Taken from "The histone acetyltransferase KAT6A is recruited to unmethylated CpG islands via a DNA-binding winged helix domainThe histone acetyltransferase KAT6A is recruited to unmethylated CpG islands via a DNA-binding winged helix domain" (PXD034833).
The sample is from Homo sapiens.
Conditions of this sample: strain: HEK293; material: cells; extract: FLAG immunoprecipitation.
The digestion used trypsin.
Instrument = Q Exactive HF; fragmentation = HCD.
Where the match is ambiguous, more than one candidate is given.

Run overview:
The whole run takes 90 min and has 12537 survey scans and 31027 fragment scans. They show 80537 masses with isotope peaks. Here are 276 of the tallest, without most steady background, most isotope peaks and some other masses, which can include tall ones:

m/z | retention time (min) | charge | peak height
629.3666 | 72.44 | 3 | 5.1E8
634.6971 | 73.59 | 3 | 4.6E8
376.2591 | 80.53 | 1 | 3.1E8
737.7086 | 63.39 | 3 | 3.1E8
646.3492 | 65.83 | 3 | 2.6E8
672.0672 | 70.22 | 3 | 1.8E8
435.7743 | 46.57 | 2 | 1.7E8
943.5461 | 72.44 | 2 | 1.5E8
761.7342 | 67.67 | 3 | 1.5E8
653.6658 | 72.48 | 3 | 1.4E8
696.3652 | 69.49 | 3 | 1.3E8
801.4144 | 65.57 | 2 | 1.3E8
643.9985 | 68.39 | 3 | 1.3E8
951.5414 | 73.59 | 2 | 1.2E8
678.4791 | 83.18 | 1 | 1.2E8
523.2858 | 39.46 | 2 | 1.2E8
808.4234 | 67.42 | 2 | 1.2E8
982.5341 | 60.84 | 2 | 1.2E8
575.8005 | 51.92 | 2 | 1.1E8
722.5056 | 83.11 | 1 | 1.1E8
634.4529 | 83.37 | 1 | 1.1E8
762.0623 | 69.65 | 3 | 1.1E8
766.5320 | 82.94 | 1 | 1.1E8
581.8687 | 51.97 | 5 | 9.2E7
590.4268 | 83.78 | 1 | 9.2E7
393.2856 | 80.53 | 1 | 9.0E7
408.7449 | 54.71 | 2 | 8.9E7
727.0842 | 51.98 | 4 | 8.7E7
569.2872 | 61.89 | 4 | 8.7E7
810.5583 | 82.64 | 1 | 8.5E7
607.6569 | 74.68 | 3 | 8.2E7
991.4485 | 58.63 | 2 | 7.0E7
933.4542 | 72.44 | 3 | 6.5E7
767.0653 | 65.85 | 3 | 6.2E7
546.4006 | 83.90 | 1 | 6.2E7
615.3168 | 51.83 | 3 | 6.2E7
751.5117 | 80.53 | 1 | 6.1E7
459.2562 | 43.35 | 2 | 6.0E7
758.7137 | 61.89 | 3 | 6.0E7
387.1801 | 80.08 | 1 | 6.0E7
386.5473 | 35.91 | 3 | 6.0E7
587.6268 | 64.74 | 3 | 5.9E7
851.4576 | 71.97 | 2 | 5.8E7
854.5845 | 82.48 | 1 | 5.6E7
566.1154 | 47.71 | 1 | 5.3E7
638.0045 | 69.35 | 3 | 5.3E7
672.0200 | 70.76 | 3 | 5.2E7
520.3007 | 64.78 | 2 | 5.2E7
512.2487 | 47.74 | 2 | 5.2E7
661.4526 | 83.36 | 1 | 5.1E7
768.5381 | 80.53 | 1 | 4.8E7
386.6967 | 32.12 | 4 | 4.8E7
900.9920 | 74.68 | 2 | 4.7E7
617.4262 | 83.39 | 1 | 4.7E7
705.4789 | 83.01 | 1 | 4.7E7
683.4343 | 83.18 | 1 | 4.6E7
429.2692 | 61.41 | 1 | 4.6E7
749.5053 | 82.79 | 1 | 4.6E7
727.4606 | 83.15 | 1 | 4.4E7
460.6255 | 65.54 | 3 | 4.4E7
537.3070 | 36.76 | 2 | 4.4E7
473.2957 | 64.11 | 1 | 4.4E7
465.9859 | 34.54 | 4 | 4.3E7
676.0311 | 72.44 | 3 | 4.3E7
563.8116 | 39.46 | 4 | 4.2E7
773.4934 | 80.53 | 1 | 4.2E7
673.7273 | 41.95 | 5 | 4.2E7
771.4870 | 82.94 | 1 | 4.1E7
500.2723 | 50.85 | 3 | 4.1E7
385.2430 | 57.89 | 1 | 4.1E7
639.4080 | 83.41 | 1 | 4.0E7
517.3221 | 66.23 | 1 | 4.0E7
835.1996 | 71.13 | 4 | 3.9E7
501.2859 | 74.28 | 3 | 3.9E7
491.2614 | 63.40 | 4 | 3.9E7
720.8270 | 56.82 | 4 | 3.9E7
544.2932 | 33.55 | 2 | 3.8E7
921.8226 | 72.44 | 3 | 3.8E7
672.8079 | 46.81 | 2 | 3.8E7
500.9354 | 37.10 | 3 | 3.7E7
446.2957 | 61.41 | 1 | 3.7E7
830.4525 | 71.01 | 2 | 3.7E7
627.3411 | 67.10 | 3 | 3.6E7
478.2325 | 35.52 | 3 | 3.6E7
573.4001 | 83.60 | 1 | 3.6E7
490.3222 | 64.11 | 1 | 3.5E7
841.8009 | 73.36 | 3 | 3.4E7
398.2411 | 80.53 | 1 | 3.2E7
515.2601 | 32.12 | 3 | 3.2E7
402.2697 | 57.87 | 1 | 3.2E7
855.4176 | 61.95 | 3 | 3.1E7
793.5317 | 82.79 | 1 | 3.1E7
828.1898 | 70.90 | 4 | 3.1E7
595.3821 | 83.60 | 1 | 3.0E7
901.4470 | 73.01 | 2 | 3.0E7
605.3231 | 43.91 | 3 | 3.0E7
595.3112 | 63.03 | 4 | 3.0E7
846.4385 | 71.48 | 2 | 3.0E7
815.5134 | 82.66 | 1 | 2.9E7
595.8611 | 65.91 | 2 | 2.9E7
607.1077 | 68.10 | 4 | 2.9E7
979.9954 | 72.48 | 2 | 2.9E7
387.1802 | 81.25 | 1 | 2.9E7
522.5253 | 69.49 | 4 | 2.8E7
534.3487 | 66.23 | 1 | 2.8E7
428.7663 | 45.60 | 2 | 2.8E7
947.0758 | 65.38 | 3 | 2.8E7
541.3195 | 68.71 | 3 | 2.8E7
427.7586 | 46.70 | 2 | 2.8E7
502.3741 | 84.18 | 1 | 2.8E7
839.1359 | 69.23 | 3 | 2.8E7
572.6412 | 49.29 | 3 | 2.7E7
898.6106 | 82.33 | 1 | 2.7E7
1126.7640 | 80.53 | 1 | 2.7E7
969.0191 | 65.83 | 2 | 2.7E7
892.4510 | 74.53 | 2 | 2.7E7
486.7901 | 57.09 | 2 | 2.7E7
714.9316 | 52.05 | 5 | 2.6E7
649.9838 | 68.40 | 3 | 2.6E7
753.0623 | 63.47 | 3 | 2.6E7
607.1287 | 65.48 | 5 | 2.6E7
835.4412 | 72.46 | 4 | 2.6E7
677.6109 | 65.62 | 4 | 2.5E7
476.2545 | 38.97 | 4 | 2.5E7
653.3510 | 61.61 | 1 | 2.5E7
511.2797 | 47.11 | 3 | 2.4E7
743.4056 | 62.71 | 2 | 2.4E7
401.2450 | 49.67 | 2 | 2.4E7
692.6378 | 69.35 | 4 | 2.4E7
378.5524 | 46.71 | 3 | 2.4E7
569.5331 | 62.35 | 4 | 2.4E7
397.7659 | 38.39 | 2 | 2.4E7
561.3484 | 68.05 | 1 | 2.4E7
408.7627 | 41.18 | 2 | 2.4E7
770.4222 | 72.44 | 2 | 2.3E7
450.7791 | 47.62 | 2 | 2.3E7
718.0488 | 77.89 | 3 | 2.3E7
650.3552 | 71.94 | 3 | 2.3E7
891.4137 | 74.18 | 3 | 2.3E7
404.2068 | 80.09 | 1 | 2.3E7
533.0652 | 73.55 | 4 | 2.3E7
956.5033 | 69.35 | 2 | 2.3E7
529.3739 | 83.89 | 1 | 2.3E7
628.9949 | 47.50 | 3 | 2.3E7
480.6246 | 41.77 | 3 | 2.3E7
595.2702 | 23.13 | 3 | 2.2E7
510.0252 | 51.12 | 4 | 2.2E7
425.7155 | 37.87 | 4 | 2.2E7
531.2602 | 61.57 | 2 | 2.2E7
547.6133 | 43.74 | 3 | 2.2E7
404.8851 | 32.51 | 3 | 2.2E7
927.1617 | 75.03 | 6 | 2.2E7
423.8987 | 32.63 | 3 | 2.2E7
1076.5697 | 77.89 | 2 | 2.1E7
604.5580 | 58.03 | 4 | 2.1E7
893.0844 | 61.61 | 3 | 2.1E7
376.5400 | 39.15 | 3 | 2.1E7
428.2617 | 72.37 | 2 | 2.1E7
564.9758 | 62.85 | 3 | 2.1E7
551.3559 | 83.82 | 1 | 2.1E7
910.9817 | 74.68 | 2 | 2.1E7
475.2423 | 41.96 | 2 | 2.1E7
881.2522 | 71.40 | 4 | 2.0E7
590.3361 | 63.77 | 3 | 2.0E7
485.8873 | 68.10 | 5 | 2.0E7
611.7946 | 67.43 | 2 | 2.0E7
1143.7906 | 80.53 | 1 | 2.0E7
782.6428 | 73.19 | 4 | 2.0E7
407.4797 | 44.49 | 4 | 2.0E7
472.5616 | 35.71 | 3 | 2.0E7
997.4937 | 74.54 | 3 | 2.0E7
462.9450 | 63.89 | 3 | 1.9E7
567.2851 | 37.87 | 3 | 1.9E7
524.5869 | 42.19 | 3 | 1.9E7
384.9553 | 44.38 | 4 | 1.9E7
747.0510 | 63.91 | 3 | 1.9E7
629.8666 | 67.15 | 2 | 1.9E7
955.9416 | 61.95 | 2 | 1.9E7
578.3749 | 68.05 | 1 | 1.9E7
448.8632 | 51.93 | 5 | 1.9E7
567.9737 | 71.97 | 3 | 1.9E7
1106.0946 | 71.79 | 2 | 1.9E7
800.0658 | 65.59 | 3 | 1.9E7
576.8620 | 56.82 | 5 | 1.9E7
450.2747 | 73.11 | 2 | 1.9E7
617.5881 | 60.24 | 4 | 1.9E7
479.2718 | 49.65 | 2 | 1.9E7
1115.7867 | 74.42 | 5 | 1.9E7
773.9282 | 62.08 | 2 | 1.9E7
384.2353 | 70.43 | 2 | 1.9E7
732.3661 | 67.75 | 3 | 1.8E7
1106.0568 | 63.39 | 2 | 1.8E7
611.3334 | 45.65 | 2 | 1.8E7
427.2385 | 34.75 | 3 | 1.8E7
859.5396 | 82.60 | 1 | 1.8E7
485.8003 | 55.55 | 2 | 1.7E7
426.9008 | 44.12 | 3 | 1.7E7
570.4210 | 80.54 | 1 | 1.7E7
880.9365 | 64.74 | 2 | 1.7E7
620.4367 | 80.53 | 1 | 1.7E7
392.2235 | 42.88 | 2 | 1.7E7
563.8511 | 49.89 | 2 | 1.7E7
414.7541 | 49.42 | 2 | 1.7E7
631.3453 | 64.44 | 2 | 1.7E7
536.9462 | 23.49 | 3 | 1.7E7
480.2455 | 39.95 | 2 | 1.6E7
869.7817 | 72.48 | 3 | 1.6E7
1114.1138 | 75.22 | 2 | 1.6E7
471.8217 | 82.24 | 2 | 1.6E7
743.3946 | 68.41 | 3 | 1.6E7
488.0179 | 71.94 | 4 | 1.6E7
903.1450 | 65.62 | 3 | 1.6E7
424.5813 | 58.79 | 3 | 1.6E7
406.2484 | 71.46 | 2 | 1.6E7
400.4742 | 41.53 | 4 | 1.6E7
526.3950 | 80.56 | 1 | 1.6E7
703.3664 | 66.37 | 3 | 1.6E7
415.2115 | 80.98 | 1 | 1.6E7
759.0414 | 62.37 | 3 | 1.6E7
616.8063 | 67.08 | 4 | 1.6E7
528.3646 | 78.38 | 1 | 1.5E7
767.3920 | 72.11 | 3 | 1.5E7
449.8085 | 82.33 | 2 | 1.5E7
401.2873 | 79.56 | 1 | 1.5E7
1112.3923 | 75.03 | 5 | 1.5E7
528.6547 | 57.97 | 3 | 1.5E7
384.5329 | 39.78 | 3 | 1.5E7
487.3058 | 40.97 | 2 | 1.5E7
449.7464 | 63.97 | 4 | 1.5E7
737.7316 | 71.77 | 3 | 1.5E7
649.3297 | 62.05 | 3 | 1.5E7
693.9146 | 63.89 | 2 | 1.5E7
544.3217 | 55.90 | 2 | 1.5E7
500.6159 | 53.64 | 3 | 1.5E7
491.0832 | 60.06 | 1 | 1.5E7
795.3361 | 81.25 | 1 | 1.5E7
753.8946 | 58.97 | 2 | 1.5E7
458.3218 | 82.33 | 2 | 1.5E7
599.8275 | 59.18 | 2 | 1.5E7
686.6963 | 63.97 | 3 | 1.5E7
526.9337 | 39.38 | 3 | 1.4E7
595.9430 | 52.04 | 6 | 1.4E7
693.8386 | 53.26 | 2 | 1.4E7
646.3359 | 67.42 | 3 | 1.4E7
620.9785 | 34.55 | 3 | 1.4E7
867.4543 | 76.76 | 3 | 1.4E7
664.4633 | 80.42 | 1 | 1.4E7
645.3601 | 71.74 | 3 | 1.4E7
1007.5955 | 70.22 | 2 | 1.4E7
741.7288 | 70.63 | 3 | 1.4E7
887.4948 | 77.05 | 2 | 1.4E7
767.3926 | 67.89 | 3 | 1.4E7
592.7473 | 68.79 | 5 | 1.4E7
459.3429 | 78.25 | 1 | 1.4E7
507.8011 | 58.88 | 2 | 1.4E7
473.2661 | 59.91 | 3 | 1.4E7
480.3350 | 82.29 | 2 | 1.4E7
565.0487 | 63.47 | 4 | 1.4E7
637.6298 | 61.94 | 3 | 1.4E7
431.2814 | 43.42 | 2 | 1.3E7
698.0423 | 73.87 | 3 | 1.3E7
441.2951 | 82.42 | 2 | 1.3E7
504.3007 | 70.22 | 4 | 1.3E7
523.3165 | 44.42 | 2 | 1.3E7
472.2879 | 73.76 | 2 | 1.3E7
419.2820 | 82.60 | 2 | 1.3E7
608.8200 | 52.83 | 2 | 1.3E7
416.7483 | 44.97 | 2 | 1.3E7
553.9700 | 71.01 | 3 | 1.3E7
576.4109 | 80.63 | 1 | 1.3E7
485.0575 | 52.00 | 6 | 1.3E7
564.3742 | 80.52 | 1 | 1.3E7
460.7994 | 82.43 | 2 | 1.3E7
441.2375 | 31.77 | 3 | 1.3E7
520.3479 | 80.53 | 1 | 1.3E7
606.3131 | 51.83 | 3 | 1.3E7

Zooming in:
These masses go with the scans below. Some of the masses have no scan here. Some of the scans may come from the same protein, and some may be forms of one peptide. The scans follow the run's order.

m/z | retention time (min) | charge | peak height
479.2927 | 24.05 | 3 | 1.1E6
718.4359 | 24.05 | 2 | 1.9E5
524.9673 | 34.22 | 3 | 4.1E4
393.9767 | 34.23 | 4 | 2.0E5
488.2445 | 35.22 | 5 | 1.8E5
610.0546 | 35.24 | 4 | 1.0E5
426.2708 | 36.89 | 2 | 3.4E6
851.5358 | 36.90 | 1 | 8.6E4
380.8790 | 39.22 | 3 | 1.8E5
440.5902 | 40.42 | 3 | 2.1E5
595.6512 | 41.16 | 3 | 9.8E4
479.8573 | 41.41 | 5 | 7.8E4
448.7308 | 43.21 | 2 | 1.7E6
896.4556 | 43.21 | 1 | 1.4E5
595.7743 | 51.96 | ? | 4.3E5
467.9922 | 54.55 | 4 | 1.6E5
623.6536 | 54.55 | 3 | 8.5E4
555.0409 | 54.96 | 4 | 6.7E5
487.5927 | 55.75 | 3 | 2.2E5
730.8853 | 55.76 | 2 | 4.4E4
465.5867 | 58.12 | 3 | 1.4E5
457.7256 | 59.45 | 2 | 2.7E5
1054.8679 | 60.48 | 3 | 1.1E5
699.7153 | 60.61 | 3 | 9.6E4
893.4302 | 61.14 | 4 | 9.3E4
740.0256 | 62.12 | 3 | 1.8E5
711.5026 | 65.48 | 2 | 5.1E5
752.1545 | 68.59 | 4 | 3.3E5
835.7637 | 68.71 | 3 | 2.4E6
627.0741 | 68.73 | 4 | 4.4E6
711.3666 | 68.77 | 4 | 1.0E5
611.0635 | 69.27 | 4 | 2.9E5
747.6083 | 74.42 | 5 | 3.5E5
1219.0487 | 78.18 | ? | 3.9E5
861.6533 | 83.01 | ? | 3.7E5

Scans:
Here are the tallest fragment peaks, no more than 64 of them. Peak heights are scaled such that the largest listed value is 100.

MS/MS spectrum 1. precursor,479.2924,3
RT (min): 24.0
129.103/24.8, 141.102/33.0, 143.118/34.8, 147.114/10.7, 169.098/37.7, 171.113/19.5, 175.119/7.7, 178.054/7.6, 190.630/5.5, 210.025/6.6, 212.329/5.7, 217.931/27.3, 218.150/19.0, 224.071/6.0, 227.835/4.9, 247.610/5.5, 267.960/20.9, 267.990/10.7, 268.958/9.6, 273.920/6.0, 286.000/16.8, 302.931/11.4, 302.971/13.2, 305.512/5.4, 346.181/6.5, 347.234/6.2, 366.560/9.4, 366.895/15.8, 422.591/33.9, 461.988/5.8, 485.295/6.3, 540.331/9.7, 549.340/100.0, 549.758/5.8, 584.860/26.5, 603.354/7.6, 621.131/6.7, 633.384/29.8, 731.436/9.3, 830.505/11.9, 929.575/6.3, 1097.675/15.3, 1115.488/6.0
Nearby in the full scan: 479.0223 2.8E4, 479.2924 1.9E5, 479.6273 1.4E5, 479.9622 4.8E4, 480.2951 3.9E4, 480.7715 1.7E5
Ranked matches:
- VAPAPAVVKKQEAK | 0.99
Peak assignments:
147.11	y_1
218.15	y_2
603.35	y_5
731.44	y_6
830.51	y_7
929.58	y_8
1097.68	y_10
549.34	y_10^2
584.86	y_11^2
633.38	y_12^2
422.59	y_12^3
171.11	b_2
129.10	y_1-18
540.33	y_10-18^2
143.12	a_2
141.10	internal-AP-28
169.10	internal-AP

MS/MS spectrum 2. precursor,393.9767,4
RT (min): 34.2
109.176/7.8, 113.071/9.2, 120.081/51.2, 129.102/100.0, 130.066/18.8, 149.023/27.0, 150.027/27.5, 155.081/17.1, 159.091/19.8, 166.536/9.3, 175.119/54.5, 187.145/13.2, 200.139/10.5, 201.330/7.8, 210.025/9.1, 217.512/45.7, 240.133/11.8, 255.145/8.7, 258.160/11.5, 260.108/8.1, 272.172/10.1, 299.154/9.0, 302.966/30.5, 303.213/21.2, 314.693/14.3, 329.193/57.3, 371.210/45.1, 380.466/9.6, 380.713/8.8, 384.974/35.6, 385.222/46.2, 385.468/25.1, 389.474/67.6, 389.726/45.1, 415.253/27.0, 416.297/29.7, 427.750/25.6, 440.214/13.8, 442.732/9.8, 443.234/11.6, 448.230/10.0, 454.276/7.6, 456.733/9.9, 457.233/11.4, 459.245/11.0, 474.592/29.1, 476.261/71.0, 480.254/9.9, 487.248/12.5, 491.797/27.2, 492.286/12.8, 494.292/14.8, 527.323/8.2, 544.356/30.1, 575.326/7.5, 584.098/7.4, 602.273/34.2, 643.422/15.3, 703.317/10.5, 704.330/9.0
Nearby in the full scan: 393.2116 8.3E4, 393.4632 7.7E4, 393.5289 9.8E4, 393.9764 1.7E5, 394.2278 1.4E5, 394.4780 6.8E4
Ranked matches:
- EAKEKGTWVQLKR | 0.99
Peak assignments:
175.12	y_1
303.21	y_2
416.30	y_3
544.36	y_4
643.42	y_5
415.25	y_6^2
494.29	y_8^2
200.14	y_3-17^2
527.32	y_4-17
440.21	b_4-18
456.73	b_8-18^2
389.47	precursor-18^4
389.73	precursor-17^4
159.09	imm W
457.23	b_8-18^2+i

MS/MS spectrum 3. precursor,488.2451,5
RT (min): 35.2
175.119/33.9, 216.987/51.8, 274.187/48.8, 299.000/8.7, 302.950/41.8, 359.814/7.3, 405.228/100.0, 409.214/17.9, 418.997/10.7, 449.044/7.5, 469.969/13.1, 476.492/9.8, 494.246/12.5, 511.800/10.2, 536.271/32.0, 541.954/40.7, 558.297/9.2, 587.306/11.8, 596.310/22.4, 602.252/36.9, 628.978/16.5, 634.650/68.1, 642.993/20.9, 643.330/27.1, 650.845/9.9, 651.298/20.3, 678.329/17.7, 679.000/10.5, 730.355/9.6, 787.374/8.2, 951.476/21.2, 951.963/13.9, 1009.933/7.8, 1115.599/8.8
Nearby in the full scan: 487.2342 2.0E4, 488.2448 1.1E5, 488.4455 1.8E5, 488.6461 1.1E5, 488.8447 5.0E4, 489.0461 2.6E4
Ranked matches:
- SENRDKKEKPKPDAYDMMVR | 0.99
Peak assignments:
175.12	y_1
274.19	y_2
405.23	y_3
536.27	y_4
651.30	y_5
602.25	b_5
730.36	b_6
494.25	b_8^2
1115.60	b_9
558.30	b_9^2
541.95	b_14^3
596.31	b_15^3
951.48	b_16^2
634.65	b_16^3
678.33	b_17^3

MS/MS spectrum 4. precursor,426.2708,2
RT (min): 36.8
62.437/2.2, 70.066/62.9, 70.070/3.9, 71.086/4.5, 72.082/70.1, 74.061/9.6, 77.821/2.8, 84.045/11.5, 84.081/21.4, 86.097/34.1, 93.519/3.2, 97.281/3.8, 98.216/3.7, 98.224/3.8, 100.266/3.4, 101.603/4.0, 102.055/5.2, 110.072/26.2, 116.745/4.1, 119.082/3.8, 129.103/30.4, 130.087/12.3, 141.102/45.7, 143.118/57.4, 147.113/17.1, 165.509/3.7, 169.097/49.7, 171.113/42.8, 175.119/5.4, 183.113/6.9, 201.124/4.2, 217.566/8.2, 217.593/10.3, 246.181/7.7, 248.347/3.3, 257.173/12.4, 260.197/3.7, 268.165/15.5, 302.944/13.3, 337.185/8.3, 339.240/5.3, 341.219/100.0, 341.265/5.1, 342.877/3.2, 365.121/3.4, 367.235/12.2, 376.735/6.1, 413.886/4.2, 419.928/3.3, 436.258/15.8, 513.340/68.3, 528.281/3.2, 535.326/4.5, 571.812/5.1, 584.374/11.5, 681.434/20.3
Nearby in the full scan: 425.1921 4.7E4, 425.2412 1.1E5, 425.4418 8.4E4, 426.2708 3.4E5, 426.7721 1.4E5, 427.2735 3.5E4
Relative to scan 1, this peptide measures about 584.33 Da lighter. The peaks in common include scan 1's b_2 and y_1. Shifted by that mass, divided by the ion's charge: scan 1's y_7 to 246.18 (y_2 here), y_10 to 513.34 (y_5 here), y_10^2 to 257.17 (y_5^2 here), y_12^2 to 341.22 (y_7^2 here).
Ranked matches:
- VAPAPAVVK | 0.99
Peak assignments:
147.11	y_1
246.18	y_2
513.34	y_5
257.17	y_5^2
584.37	y_6
681.43	y_7
341.22	y_7^2
376.74	y_8^2
171.11	b_2
268.17	b_3
436.26	b_5
129.10	y_1-18
130.09	y_1-17
143.12	a_2
141.10	internal-AP-28
169.10	internal-AP
337.19	internal-APAP
367.24	internal-PAVV
535.33	internal-PAPAVV
70.07	imm P
72.08	imm V
84.08	imm K-17

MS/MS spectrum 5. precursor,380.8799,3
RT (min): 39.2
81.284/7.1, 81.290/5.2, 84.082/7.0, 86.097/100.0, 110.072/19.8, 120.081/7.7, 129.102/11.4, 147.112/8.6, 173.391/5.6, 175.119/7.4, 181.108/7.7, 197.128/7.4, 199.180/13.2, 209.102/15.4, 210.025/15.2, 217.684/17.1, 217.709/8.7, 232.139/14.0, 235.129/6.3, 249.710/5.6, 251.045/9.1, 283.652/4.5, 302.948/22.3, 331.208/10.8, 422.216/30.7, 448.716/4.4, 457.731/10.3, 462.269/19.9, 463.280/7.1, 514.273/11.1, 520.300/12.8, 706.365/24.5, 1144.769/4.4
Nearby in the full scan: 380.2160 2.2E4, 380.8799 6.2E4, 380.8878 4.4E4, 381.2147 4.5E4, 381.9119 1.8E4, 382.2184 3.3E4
Ranked matches:
- ILAHNNFVGR | 0.99
Peak assignments:
175.12	y_1
232.14	y_2
331.21	y_3
706.37	y_6
422.22	y_7^2
457.73	y_8^2
514.27	y_9^2
199.18	a_2
181.11	internal-AH-28
209.10	internal-AH
86.10	imm L/I
110.07	imm H
120.08	imm F

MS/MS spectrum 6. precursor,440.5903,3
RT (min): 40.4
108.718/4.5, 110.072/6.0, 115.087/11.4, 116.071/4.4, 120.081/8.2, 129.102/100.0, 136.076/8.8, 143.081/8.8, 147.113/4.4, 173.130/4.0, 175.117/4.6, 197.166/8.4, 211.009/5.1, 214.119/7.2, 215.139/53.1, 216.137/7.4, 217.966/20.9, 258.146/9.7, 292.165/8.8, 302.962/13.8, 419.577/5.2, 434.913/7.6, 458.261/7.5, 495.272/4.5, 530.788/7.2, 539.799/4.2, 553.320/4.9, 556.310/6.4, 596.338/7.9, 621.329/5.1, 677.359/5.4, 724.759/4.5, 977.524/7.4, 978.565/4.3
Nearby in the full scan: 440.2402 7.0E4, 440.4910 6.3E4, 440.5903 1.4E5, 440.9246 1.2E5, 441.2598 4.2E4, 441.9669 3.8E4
Ranked matches:
- KLESKLDYKPV | 0.99
Peak assignments:
215.14	y_2
621.33	y_5
539.80	y_9^2
596.34	y_10^2
458.26	b_4
977.52	b_8
553.32	b_9^2
530.79	y_9-18^2
434.91	precursor-17^3
136.08	imm Y

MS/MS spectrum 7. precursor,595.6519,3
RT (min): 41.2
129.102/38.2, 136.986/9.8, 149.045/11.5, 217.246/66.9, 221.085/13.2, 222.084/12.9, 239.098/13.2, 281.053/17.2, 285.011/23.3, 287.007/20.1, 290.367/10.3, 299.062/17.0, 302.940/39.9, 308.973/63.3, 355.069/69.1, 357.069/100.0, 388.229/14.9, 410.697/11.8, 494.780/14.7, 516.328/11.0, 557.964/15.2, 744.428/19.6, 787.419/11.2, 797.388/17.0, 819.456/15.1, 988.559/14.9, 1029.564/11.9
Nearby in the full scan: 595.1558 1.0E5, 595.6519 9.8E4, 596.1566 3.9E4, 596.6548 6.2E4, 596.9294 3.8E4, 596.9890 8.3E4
Ranked matches:
- GGPAKANSNPFEVKVNR | 0.90
Peak assignments:
388.23	y_3
516.33	y_4
744.43	y_6
988.56	y_8
494.78	y_8^2
787.42	y_14^2
797.39	b_9

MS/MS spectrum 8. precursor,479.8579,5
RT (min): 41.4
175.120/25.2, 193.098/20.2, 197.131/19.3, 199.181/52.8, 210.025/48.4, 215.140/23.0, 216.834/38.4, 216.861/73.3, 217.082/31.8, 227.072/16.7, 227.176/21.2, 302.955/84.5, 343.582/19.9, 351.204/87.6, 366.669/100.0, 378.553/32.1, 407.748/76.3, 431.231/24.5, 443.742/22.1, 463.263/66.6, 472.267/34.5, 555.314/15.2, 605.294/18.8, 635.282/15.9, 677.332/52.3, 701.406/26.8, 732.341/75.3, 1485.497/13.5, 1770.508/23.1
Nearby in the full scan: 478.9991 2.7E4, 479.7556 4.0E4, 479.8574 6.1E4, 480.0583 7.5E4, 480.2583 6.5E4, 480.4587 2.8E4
Ranked matches:
- SEKIHDKEAVSEVELGGNGLKR | 0.90
Peak assignments:
175.12	y_1
701.41	y_7
351.20	y_7^2
407.75	y_8^2
472.27	y_9^2
217.08	b_2
677.33	b_12^2
463.26	y_9-18^2

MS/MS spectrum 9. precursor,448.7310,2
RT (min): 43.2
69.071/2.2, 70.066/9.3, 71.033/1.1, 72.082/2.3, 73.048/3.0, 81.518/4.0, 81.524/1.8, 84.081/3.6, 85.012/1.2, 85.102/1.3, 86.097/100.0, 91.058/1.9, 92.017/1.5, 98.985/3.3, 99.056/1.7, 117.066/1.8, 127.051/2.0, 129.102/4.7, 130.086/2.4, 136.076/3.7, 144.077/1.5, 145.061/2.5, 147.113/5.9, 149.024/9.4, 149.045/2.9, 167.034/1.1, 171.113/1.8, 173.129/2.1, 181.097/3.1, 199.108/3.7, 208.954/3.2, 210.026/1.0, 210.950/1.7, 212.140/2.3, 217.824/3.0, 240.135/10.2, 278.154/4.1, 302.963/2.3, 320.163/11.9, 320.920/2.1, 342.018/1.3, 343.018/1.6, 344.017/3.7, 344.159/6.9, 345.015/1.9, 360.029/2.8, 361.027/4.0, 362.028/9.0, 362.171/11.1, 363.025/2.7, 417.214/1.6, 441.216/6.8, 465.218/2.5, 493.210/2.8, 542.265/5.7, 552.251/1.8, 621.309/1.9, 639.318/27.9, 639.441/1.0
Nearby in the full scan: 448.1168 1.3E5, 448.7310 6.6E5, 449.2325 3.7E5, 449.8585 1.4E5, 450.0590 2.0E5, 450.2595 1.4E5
Ranked matches:
- GSIPTYMK | 0.99
Peak assignments:
147.11	y_1
278.15	y_2
441.22	y_3
542.27	y_4
639.32	y_5
320.16	y_5^2
145.06	b_2
129.10	y_1-18
130.09	y_1-17
621.31	y_5-18
127.05	b_2-18
240.14	b_3-18
117.07	a_2
171.11	internal-PT-28
181.10	internal-PT-18
199.11	internal-PT
344.16	internal-PTY-18
362.17	internal-PTY
493.21	internal-PTYM
70.07	imm P
84.08	imm K-17
86.10	imm L/I
136.08	imm Y

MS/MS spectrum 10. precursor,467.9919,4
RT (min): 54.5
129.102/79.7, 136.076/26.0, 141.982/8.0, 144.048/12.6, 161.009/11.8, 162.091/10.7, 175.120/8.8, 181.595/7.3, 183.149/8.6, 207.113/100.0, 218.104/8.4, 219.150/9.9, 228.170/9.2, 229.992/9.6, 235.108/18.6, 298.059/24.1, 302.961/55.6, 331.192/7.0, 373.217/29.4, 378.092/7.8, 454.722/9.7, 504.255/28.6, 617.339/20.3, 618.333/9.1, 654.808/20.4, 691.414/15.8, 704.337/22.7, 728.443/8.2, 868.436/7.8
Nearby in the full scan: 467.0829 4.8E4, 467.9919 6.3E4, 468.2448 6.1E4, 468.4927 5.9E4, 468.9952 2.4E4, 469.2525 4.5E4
Ranked matches:
- SFVKVYNYNHLMPTR | 0.99
Peak assignments:
175.12	y_1
373.22	y_3
504.26	y_4
617.34	y_5
868.44	y_7
654.81	y_10^2
704.34	y_11^2
235.11	b_2
207.11	a_2
228.17	internal-VK
136.08	imm Y

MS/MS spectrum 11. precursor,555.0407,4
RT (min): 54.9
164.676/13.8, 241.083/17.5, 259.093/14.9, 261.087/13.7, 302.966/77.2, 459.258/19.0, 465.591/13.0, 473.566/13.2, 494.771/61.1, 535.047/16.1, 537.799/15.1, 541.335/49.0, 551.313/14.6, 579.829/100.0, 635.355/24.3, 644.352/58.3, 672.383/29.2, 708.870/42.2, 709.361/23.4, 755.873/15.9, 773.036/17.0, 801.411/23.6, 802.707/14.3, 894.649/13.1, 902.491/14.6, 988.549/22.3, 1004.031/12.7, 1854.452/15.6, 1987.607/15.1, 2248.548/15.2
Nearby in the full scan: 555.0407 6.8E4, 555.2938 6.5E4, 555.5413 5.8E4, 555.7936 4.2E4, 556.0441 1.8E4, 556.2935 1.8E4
Ranked matches:
- KLEVAMEEEGLADEEKKLR | 0.90
Peak assignments:
459.26	y_7^2
988.55	y_8
494.77	y_8^2
551.31	y_9^2
579.83	y_10^2
644.35	y_11^2
708.87	y_12^2
541.34	b_5
672.38	b_6
801.41	b_7
635.36	y_11-18^2
241.08	internal-EE-18
259.09	internal-EE

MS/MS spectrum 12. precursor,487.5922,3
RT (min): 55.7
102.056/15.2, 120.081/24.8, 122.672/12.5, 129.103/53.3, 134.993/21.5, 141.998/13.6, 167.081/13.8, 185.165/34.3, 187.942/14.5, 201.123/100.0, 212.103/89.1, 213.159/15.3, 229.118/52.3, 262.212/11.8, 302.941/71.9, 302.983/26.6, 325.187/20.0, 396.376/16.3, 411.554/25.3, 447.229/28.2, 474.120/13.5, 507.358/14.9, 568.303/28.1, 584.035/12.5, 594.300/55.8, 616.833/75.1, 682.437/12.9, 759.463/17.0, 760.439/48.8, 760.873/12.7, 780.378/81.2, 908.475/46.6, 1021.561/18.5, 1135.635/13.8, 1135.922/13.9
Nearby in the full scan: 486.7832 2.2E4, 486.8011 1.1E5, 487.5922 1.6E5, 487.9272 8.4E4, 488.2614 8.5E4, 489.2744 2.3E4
Ranked matches:
- VEPNIKWFGNTR | 0.99
Peak assignments:
447.23	y_4
594.30	y_5
780.38	y_6
908.48	y_7
1021.56	y_8
568.30	y_9^2
616.83	y_10^2
411.55	y_10^3
229.12	b_2
201.12	a_2
212.10	internal-PN
325.19	internal-PNI
102.06	imm E
120.08	imm F

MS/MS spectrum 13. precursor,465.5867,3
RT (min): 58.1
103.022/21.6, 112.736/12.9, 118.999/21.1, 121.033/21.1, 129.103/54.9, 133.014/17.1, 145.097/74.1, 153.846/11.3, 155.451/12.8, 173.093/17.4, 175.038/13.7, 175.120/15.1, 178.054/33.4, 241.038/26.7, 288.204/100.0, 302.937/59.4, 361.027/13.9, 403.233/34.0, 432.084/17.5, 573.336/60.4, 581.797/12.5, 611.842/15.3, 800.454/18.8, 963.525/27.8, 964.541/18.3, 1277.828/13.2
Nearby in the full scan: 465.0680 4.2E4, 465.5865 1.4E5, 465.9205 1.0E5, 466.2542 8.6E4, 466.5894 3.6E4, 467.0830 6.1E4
Ranked matches:
- TAMKYNLGLDLR | 0.99
Peak assignments:
175.12	y_1
288.20	y_2
403.23	y_3
573.34	y_5
800.45	y_7
963.53	y_8
611.84	y_10^2
173.09	b_2
145.10	a_2

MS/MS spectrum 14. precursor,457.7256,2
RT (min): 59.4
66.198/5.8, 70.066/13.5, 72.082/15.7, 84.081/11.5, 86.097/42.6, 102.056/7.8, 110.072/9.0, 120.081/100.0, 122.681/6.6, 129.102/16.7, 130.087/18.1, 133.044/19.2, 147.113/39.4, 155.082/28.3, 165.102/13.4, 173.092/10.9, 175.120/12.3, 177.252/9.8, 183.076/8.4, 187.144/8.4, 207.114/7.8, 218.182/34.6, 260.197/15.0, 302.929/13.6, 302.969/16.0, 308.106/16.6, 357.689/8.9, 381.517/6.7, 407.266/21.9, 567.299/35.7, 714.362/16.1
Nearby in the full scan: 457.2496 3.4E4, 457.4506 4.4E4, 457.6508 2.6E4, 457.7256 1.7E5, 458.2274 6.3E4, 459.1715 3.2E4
Ranked matches:
- EAFC[+57.0215]FLK | 0.99
Peak assignments:
147.11	y_1
260.20	y_2
407.27	y_3
567.30	y_4
714.36	y_5
357.69	y_5^2
129.10	y_1-18
130.09	y_1-17
183.08	b_2-18
102.06	a_1
173.09	a_2
308.11	internal-FC[+57.0215]
84.08	imm K-17
86.10	imm L/I
120.08	imm F
133.04	imm C(cam)

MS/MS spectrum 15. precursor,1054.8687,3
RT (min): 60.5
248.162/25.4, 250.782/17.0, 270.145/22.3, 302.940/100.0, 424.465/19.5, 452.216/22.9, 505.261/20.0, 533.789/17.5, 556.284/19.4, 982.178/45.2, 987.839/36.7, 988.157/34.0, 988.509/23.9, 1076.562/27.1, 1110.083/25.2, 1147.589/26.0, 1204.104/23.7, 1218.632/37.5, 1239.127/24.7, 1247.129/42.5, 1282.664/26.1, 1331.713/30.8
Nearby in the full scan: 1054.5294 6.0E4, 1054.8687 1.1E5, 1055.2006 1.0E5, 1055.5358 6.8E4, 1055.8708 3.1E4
Ranked matches:
- EAPATQASSTTQLTDTQVLAAENKSLAADTK isolated at M+1 | 0.90
Peak assignments:
248.16	y_2
505.26	y_5
1076.56	y_10
1147.59	y_11
1218.63	y_12
1331.71	y_13
1247.13	y_24^2
1282.66	y_25^2
987.84	y_29^3
452.22	b_5-18
270.15	a_3

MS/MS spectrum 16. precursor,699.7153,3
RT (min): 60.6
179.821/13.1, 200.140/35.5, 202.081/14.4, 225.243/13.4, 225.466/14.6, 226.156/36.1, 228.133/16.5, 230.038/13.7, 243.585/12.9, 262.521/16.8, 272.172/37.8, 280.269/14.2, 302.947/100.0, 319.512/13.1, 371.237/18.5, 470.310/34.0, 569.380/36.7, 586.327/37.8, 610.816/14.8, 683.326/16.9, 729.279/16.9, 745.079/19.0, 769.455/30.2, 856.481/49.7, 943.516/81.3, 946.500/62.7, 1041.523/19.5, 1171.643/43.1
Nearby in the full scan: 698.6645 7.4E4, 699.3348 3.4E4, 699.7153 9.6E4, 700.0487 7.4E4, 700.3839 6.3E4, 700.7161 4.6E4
Ranked matches:
- GGKTVNELQNLSSAEVVVPR | 0.90
Peak assignments:
272.17	y_2
371.24	y_3
470.31	y_4
569.38	y_5
769.46	y_7
856.48	y_8
943.52	y_9
1041.52	b_10

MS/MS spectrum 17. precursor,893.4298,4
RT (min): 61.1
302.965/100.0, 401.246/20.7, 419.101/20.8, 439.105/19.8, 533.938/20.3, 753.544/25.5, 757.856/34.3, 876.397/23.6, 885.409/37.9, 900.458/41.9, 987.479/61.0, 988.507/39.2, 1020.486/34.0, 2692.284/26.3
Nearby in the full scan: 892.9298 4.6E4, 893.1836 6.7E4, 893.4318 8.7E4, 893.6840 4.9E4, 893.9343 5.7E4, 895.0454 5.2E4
Ranked matches:
- MIEDAIRSHSESASPSALSSSPNNLSPTGWSQPK isolated at M+2 | 0.45
- MIEDAIRSHSESASPSALSSSPN[+0.9840]NLSPTGWSQPK isolated at M+1 | 0.05
- MIEDAIRSHSESASPSALSSSPNN[+0.9840]LSPTGWSQPK isolated at M+1 | 0.05
Peak assignments (top candidate):
900.46	y_8
987.48	y_9
757.86	b_14^2
885.41	b_17^2
876.40	b_17-18^2
1020.49	b_20-17^2

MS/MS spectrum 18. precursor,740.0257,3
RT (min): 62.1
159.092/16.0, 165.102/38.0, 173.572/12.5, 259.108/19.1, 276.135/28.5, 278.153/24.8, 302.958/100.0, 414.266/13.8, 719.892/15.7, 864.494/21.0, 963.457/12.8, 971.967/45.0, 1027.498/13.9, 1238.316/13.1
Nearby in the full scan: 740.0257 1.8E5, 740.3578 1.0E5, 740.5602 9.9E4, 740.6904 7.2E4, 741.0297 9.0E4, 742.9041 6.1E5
Ranked matches:
- FQEEMDTVMKDPYKVVMK | 0.60
Peak assignments:
278.15	y_2
864.49	y_7
719.89	y_12^2
971.97	y_16^2
276.14	b_2
963.46	y_16-17^2
259.11	b_2-17

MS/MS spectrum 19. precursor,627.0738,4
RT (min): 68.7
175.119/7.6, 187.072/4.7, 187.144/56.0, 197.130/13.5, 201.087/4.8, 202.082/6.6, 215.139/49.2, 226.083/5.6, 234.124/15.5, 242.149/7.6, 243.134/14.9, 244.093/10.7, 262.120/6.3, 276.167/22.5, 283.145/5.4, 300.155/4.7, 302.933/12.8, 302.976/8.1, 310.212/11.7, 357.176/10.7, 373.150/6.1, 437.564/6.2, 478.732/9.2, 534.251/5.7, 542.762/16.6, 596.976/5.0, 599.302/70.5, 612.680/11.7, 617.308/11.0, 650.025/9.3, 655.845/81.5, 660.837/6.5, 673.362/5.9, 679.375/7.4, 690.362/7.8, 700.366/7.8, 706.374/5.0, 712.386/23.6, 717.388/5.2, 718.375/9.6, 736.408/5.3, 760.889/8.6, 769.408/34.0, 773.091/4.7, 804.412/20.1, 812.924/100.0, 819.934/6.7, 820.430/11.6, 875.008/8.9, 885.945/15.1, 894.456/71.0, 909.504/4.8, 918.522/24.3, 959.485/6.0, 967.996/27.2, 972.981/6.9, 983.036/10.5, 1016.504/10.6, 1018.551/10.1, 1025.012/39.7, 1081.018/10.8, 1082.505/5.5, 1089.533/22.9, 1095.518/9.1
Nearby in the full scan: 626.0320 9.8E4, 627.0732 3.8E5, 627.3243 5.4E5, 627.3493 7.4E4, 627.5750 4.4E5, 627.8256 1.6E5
Ranked matches:
- LTLENFYSNLILQHEERETR | 0.99
Peak assignments:
175.12	y_1
276.17	y_2
478.73	y_7^2
542.76	y_8^2
599.30	y_9^2
655.85	y_10^2
437.56	y_10^3
712.39	y_11^2
769.41	y_12^2
812.92	y_13^2
894.46	y_14^2
968.00	y_15^2
1025.01	y_16^2
1089.53	y_17^2
215.14	b_2
718.38	b_6
972.98	b_16^2
534.25	y_8-17^2
760.89	y_12-17^2
804.41	y_13-17^2
885.95	y_14-17^2
959.49	y_15-17^2
1016.50	y_16-17^2
1081.02	y_17-17^2
197.13	b_2-18
310.21	b_3-18
700.37	b_6-18
187.14	a_2
202.08	internal-SN
226.08	internal-EN-18
234.12	internal-NF-28
242.15	internal-LQ
243.13	internal-LE
244.09	internal-EN
262.12	internal-NF
357.18	internal-LEN

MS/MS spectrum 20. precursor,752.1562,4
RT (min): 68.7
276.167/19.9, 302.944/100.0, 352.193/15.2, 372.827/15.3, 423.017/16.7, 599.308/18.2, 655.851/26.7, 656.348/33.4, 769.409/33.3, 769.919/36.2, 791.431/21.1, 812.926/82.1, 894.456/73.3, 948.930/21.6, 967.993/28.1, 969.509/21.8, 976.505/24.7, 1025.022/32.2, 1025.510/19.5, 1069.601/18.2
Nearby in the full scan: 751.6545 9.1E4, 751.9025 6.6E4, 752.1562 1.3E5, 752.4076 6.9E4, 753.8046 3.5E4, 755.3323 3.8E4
Ranked matches:
- VTVAKLTLENFYSNLILQHEERETR isolated at M+2 | 0.90
Peak assignments:
276.17	y_2
599.31	y_9^2
655.85	y_10^2
769.41	y_12^2
812.93	y_13^2
894.46	y_14^2
967.99	y_15^2
1025.02	y_16^2
656.35	y_10^2+i

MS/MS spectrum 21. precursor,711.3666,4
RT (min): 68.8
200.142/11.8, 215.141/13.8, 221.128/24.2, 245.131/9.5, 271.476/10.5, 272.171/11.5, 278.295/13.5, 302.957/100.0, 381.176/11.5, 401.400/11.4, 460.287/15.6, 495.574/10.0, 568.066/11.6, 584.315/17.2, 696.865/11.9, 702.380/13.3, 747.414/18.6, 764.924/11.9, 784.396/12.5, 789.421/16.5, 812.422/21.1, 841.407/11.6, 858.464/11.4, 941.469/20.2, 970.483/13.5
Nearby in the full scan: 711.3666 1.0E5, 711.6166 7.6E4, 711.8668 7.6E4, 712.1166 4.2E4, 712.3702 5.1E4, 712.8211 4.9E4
Ranked matches:
- RIDQAVEEWNIEKAEELSNQLATR | 0.90
Peak assignments:
460.29	y_4
789.42	y_7
584.32	b_5
812.42	b_7
941.47	b_8

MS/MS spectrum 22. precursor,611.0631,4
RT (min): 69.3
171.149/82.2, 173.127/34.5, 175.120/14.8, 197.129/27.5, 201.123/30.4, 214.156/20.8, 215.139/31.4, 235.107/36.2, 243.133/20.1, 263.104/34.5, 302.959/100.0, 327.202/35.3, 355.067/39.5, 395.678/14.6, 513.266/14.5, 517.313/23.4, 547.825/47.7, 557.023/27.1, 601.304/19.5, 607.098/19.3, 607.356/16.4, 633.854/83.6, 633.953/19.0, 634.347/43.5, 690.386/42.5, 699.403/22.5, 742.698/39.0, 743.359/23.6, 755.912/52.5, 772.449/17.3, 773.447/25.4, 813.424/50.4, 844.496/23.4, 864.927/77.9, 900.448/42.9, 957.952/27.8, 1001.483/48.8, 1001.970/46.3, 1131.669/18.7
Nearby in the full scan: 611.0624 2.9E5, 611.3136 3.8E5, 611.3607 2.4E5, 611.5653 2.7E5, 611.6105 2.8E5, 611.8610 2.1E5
Ranked matches:
- VVQLSDACDMLGDHIVLDSVRR | 0.99
Peak assignments:
175.12	y_1
517.31	y_4
844.50	y_7
547.83	y_9^2
633.85	y_11^2
690.39	y_12^2
755.91	y_13^2
813.42	y_14^2
864.93	y_15^2
900.45	y_16^2
957.95	y_17^2
1001.48	y_18^2
327.20	b_3
171.15	a_2
173.13	internal-LS-28
201.12	internal-LS

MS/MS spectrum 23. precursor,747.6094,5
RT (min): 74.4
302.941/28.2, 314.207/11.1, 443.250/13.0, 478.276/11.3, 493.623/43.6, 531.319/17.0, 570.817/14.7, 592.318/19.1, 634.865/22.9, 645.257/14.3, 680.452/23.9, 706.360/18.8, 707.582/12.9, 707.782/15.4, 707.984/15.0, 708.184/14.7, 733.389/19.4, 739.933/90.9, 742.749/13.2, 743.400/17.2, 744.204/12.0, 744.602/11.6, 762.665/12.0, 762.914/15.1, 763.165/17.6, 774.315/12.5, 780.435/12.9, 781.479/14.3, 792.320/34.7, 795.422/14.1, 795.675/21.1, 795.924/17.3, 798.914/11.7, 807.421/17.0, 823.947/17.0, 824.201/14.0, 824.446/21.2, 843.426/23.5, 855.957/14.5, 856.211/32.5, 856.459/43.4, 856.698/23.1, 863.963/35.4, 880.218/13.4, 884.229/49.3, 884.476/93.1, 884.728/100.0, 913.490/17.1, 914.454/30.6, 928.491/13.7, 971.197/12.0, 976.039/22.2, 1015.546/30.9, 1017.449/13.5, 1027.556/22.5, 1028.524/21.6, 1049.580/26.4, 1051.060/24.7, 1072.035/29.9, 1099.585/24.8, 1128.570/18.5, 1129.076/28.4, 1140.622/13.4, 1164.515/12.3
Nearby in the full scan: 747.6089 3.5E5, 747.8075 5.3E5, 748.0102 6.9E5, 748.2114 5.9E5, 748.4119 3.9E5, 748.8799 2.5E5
Ranked matches:
- SILEIMHKEAQDIKFTEEIPLKILAHNNFVGR | 0.99
Peak assignments:
478.28	y_4
592.32	y_5
706.36	y_6
843.43	y_7
914.45	y_8
1027.56	y_9
1140.62	y_10
570.82	y_10^2
634.87	y_11^2
739.93	y_13^2
493.62	y_13^3
531.32	y_14^3
976.04	y_17^2
1049.58	y_18^2
742.75	y_19^3
780.44	y_20^3
707.58	y_30^5
314.21	b_3
443.25	b_4
1072.04	b_18^2
1128.57	b_19^2
744.20	precursor-17^5
707.78	y_30^5+i
707.98	y_30^5+2i
708.18	y_30^5+3i
1129.08	b_19^2+i

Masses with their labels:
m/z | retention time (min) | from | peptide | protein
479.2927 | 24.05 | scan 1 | VAPAPAVVKKQEAK | RPL7A
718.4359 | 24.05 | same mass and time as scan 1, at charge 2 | VAPAPAVVKKQEAK | RPL7A
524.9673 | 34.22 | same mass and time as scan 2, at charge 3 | EAKEKGTWVQLKR | RPL21
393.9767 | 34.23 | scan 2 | EAKEKGTWVQLKR | RPL21
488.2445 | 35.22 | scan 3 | SENRDKKEKPKPDAYDMMVR | NOP14
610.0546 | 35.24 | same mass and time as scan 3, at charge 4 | SENRDKKEKPKPDAYDMMVR | NOP14
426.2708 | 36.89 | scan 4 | VAPAPAVVK | RPL7A
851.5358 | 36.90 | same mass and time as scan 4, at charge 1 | VAPAPAVVK | RPL7A
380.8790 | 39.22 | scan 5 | ILAHNNFVGR | IGF2BP3 (or a close relative)
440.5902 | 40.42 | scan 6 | KLESKLDYKPV | PSMC6
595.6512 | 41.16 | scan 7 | GGPAKANSNPFEVKVNR | NOP14
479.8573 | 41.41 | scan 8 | SEKIHDKEAVSEVELGGNGLKR | MTCL2
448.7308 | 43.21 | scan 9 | GSIPTYMK | STK38L
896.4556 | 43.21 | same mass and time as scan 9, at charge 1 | GSIPTYMK | STK38L
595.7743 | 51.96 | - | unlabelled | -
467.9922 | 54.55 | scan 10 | SFVKVYNYNHLMPTR | RPL27
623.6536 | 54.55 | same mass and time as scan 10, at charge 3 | SFVKVYNYNHLMPTR | RPL27
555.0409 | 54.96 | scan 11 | KLEVAMEEEGLADEEKKLR | STK38L
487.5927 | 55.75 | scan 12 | VEPNIKWFGNTR | GNL2
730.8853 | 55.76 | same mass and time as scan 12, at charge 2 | VEPNIKWFGNTR | GNL2
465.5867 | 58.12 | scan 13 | TAMKYNLGLDLR | GLUD1 (or a close relative)
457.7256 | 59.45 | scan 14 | EAFC[+57.0215]FLK | SLFN11
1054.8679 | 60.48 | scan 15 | EAPATQASSTTQLTDTQVLAAENKSLAADTK isolated at M+1 | MAGED2
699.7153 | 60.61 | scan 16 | GGKTVNELQNLSSAEVVVPR | IGF2BP3
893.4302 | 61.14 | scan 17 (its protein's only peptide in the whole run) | MIEDAIRSHSESASPSALSSSPNNLSPTGWSQPK isolated at M+2 (only a guess) | RAF1, if the peptide is right (rests on one peptide)
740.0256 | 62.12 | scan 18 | FQEEMDTVMKDPYKVVMK (uncertain) | GNL2, if the peptide is right
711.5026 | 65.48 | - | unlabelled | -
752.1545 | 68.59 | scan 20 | VTVAKLTLENFYSNLILQHEERETR isolated at M+2 | STK38L
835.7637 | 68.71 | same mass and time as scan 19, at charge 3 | LTLENFYSNLILQHEERETR | STK38L
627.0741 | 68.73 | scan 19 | LTLENFYSNLILQHEERETR | STK38L
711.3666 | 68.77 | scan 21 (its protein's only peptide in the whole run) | RIDQAVEEWNIEKAEELSNQLATR | FAM204A (rests on one peptide)
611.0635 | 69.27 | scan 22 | VVQLSDACDMLGDHIVLDSVRR | SLFN11
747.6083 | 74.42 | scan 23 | SILEIMHKEAQDIKFTEEIPLKILAHNNFVGR | IGF2BP3
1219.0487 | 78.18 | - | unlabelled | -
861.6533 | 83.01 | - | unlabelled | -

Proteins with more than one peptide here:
- Scans 1 and 4: 2 peptides of Large ribosomal subunit protein eL8 (RPL7A, P62424). These scans cover residues 12-25 of its 266 residues.
- Scans 3 and 7: 2 peptides of Nucleolar protein 14 (NOP14, P78316). These scans cover residues 22-38 and 239-258 of its 857 residues.
- Scans 5, 16 and 23: 3 peptides of Insulin-like growth factor 2 mRNA-binding protein 3 (IGF2BP3, O00425). These scans cover residues 259-290 and 506-525 of its 579 residues. 1 of the peptides could also come from a close relative.
- Scans 9, 11, 19 and 20: 4 peptides of Serine/threonine-protein kinase 38-like (STK38L, Q9Y2H1). These scans cover residues 21-45, 48-66 and 453-460 of its 464 residues.
- Scans 14 and 22: 2 peptides of Schlafen family member 11 (SLFN11, Q7Z7L1). These scans cover residues 147-153 and 835-856 of its 901 residues.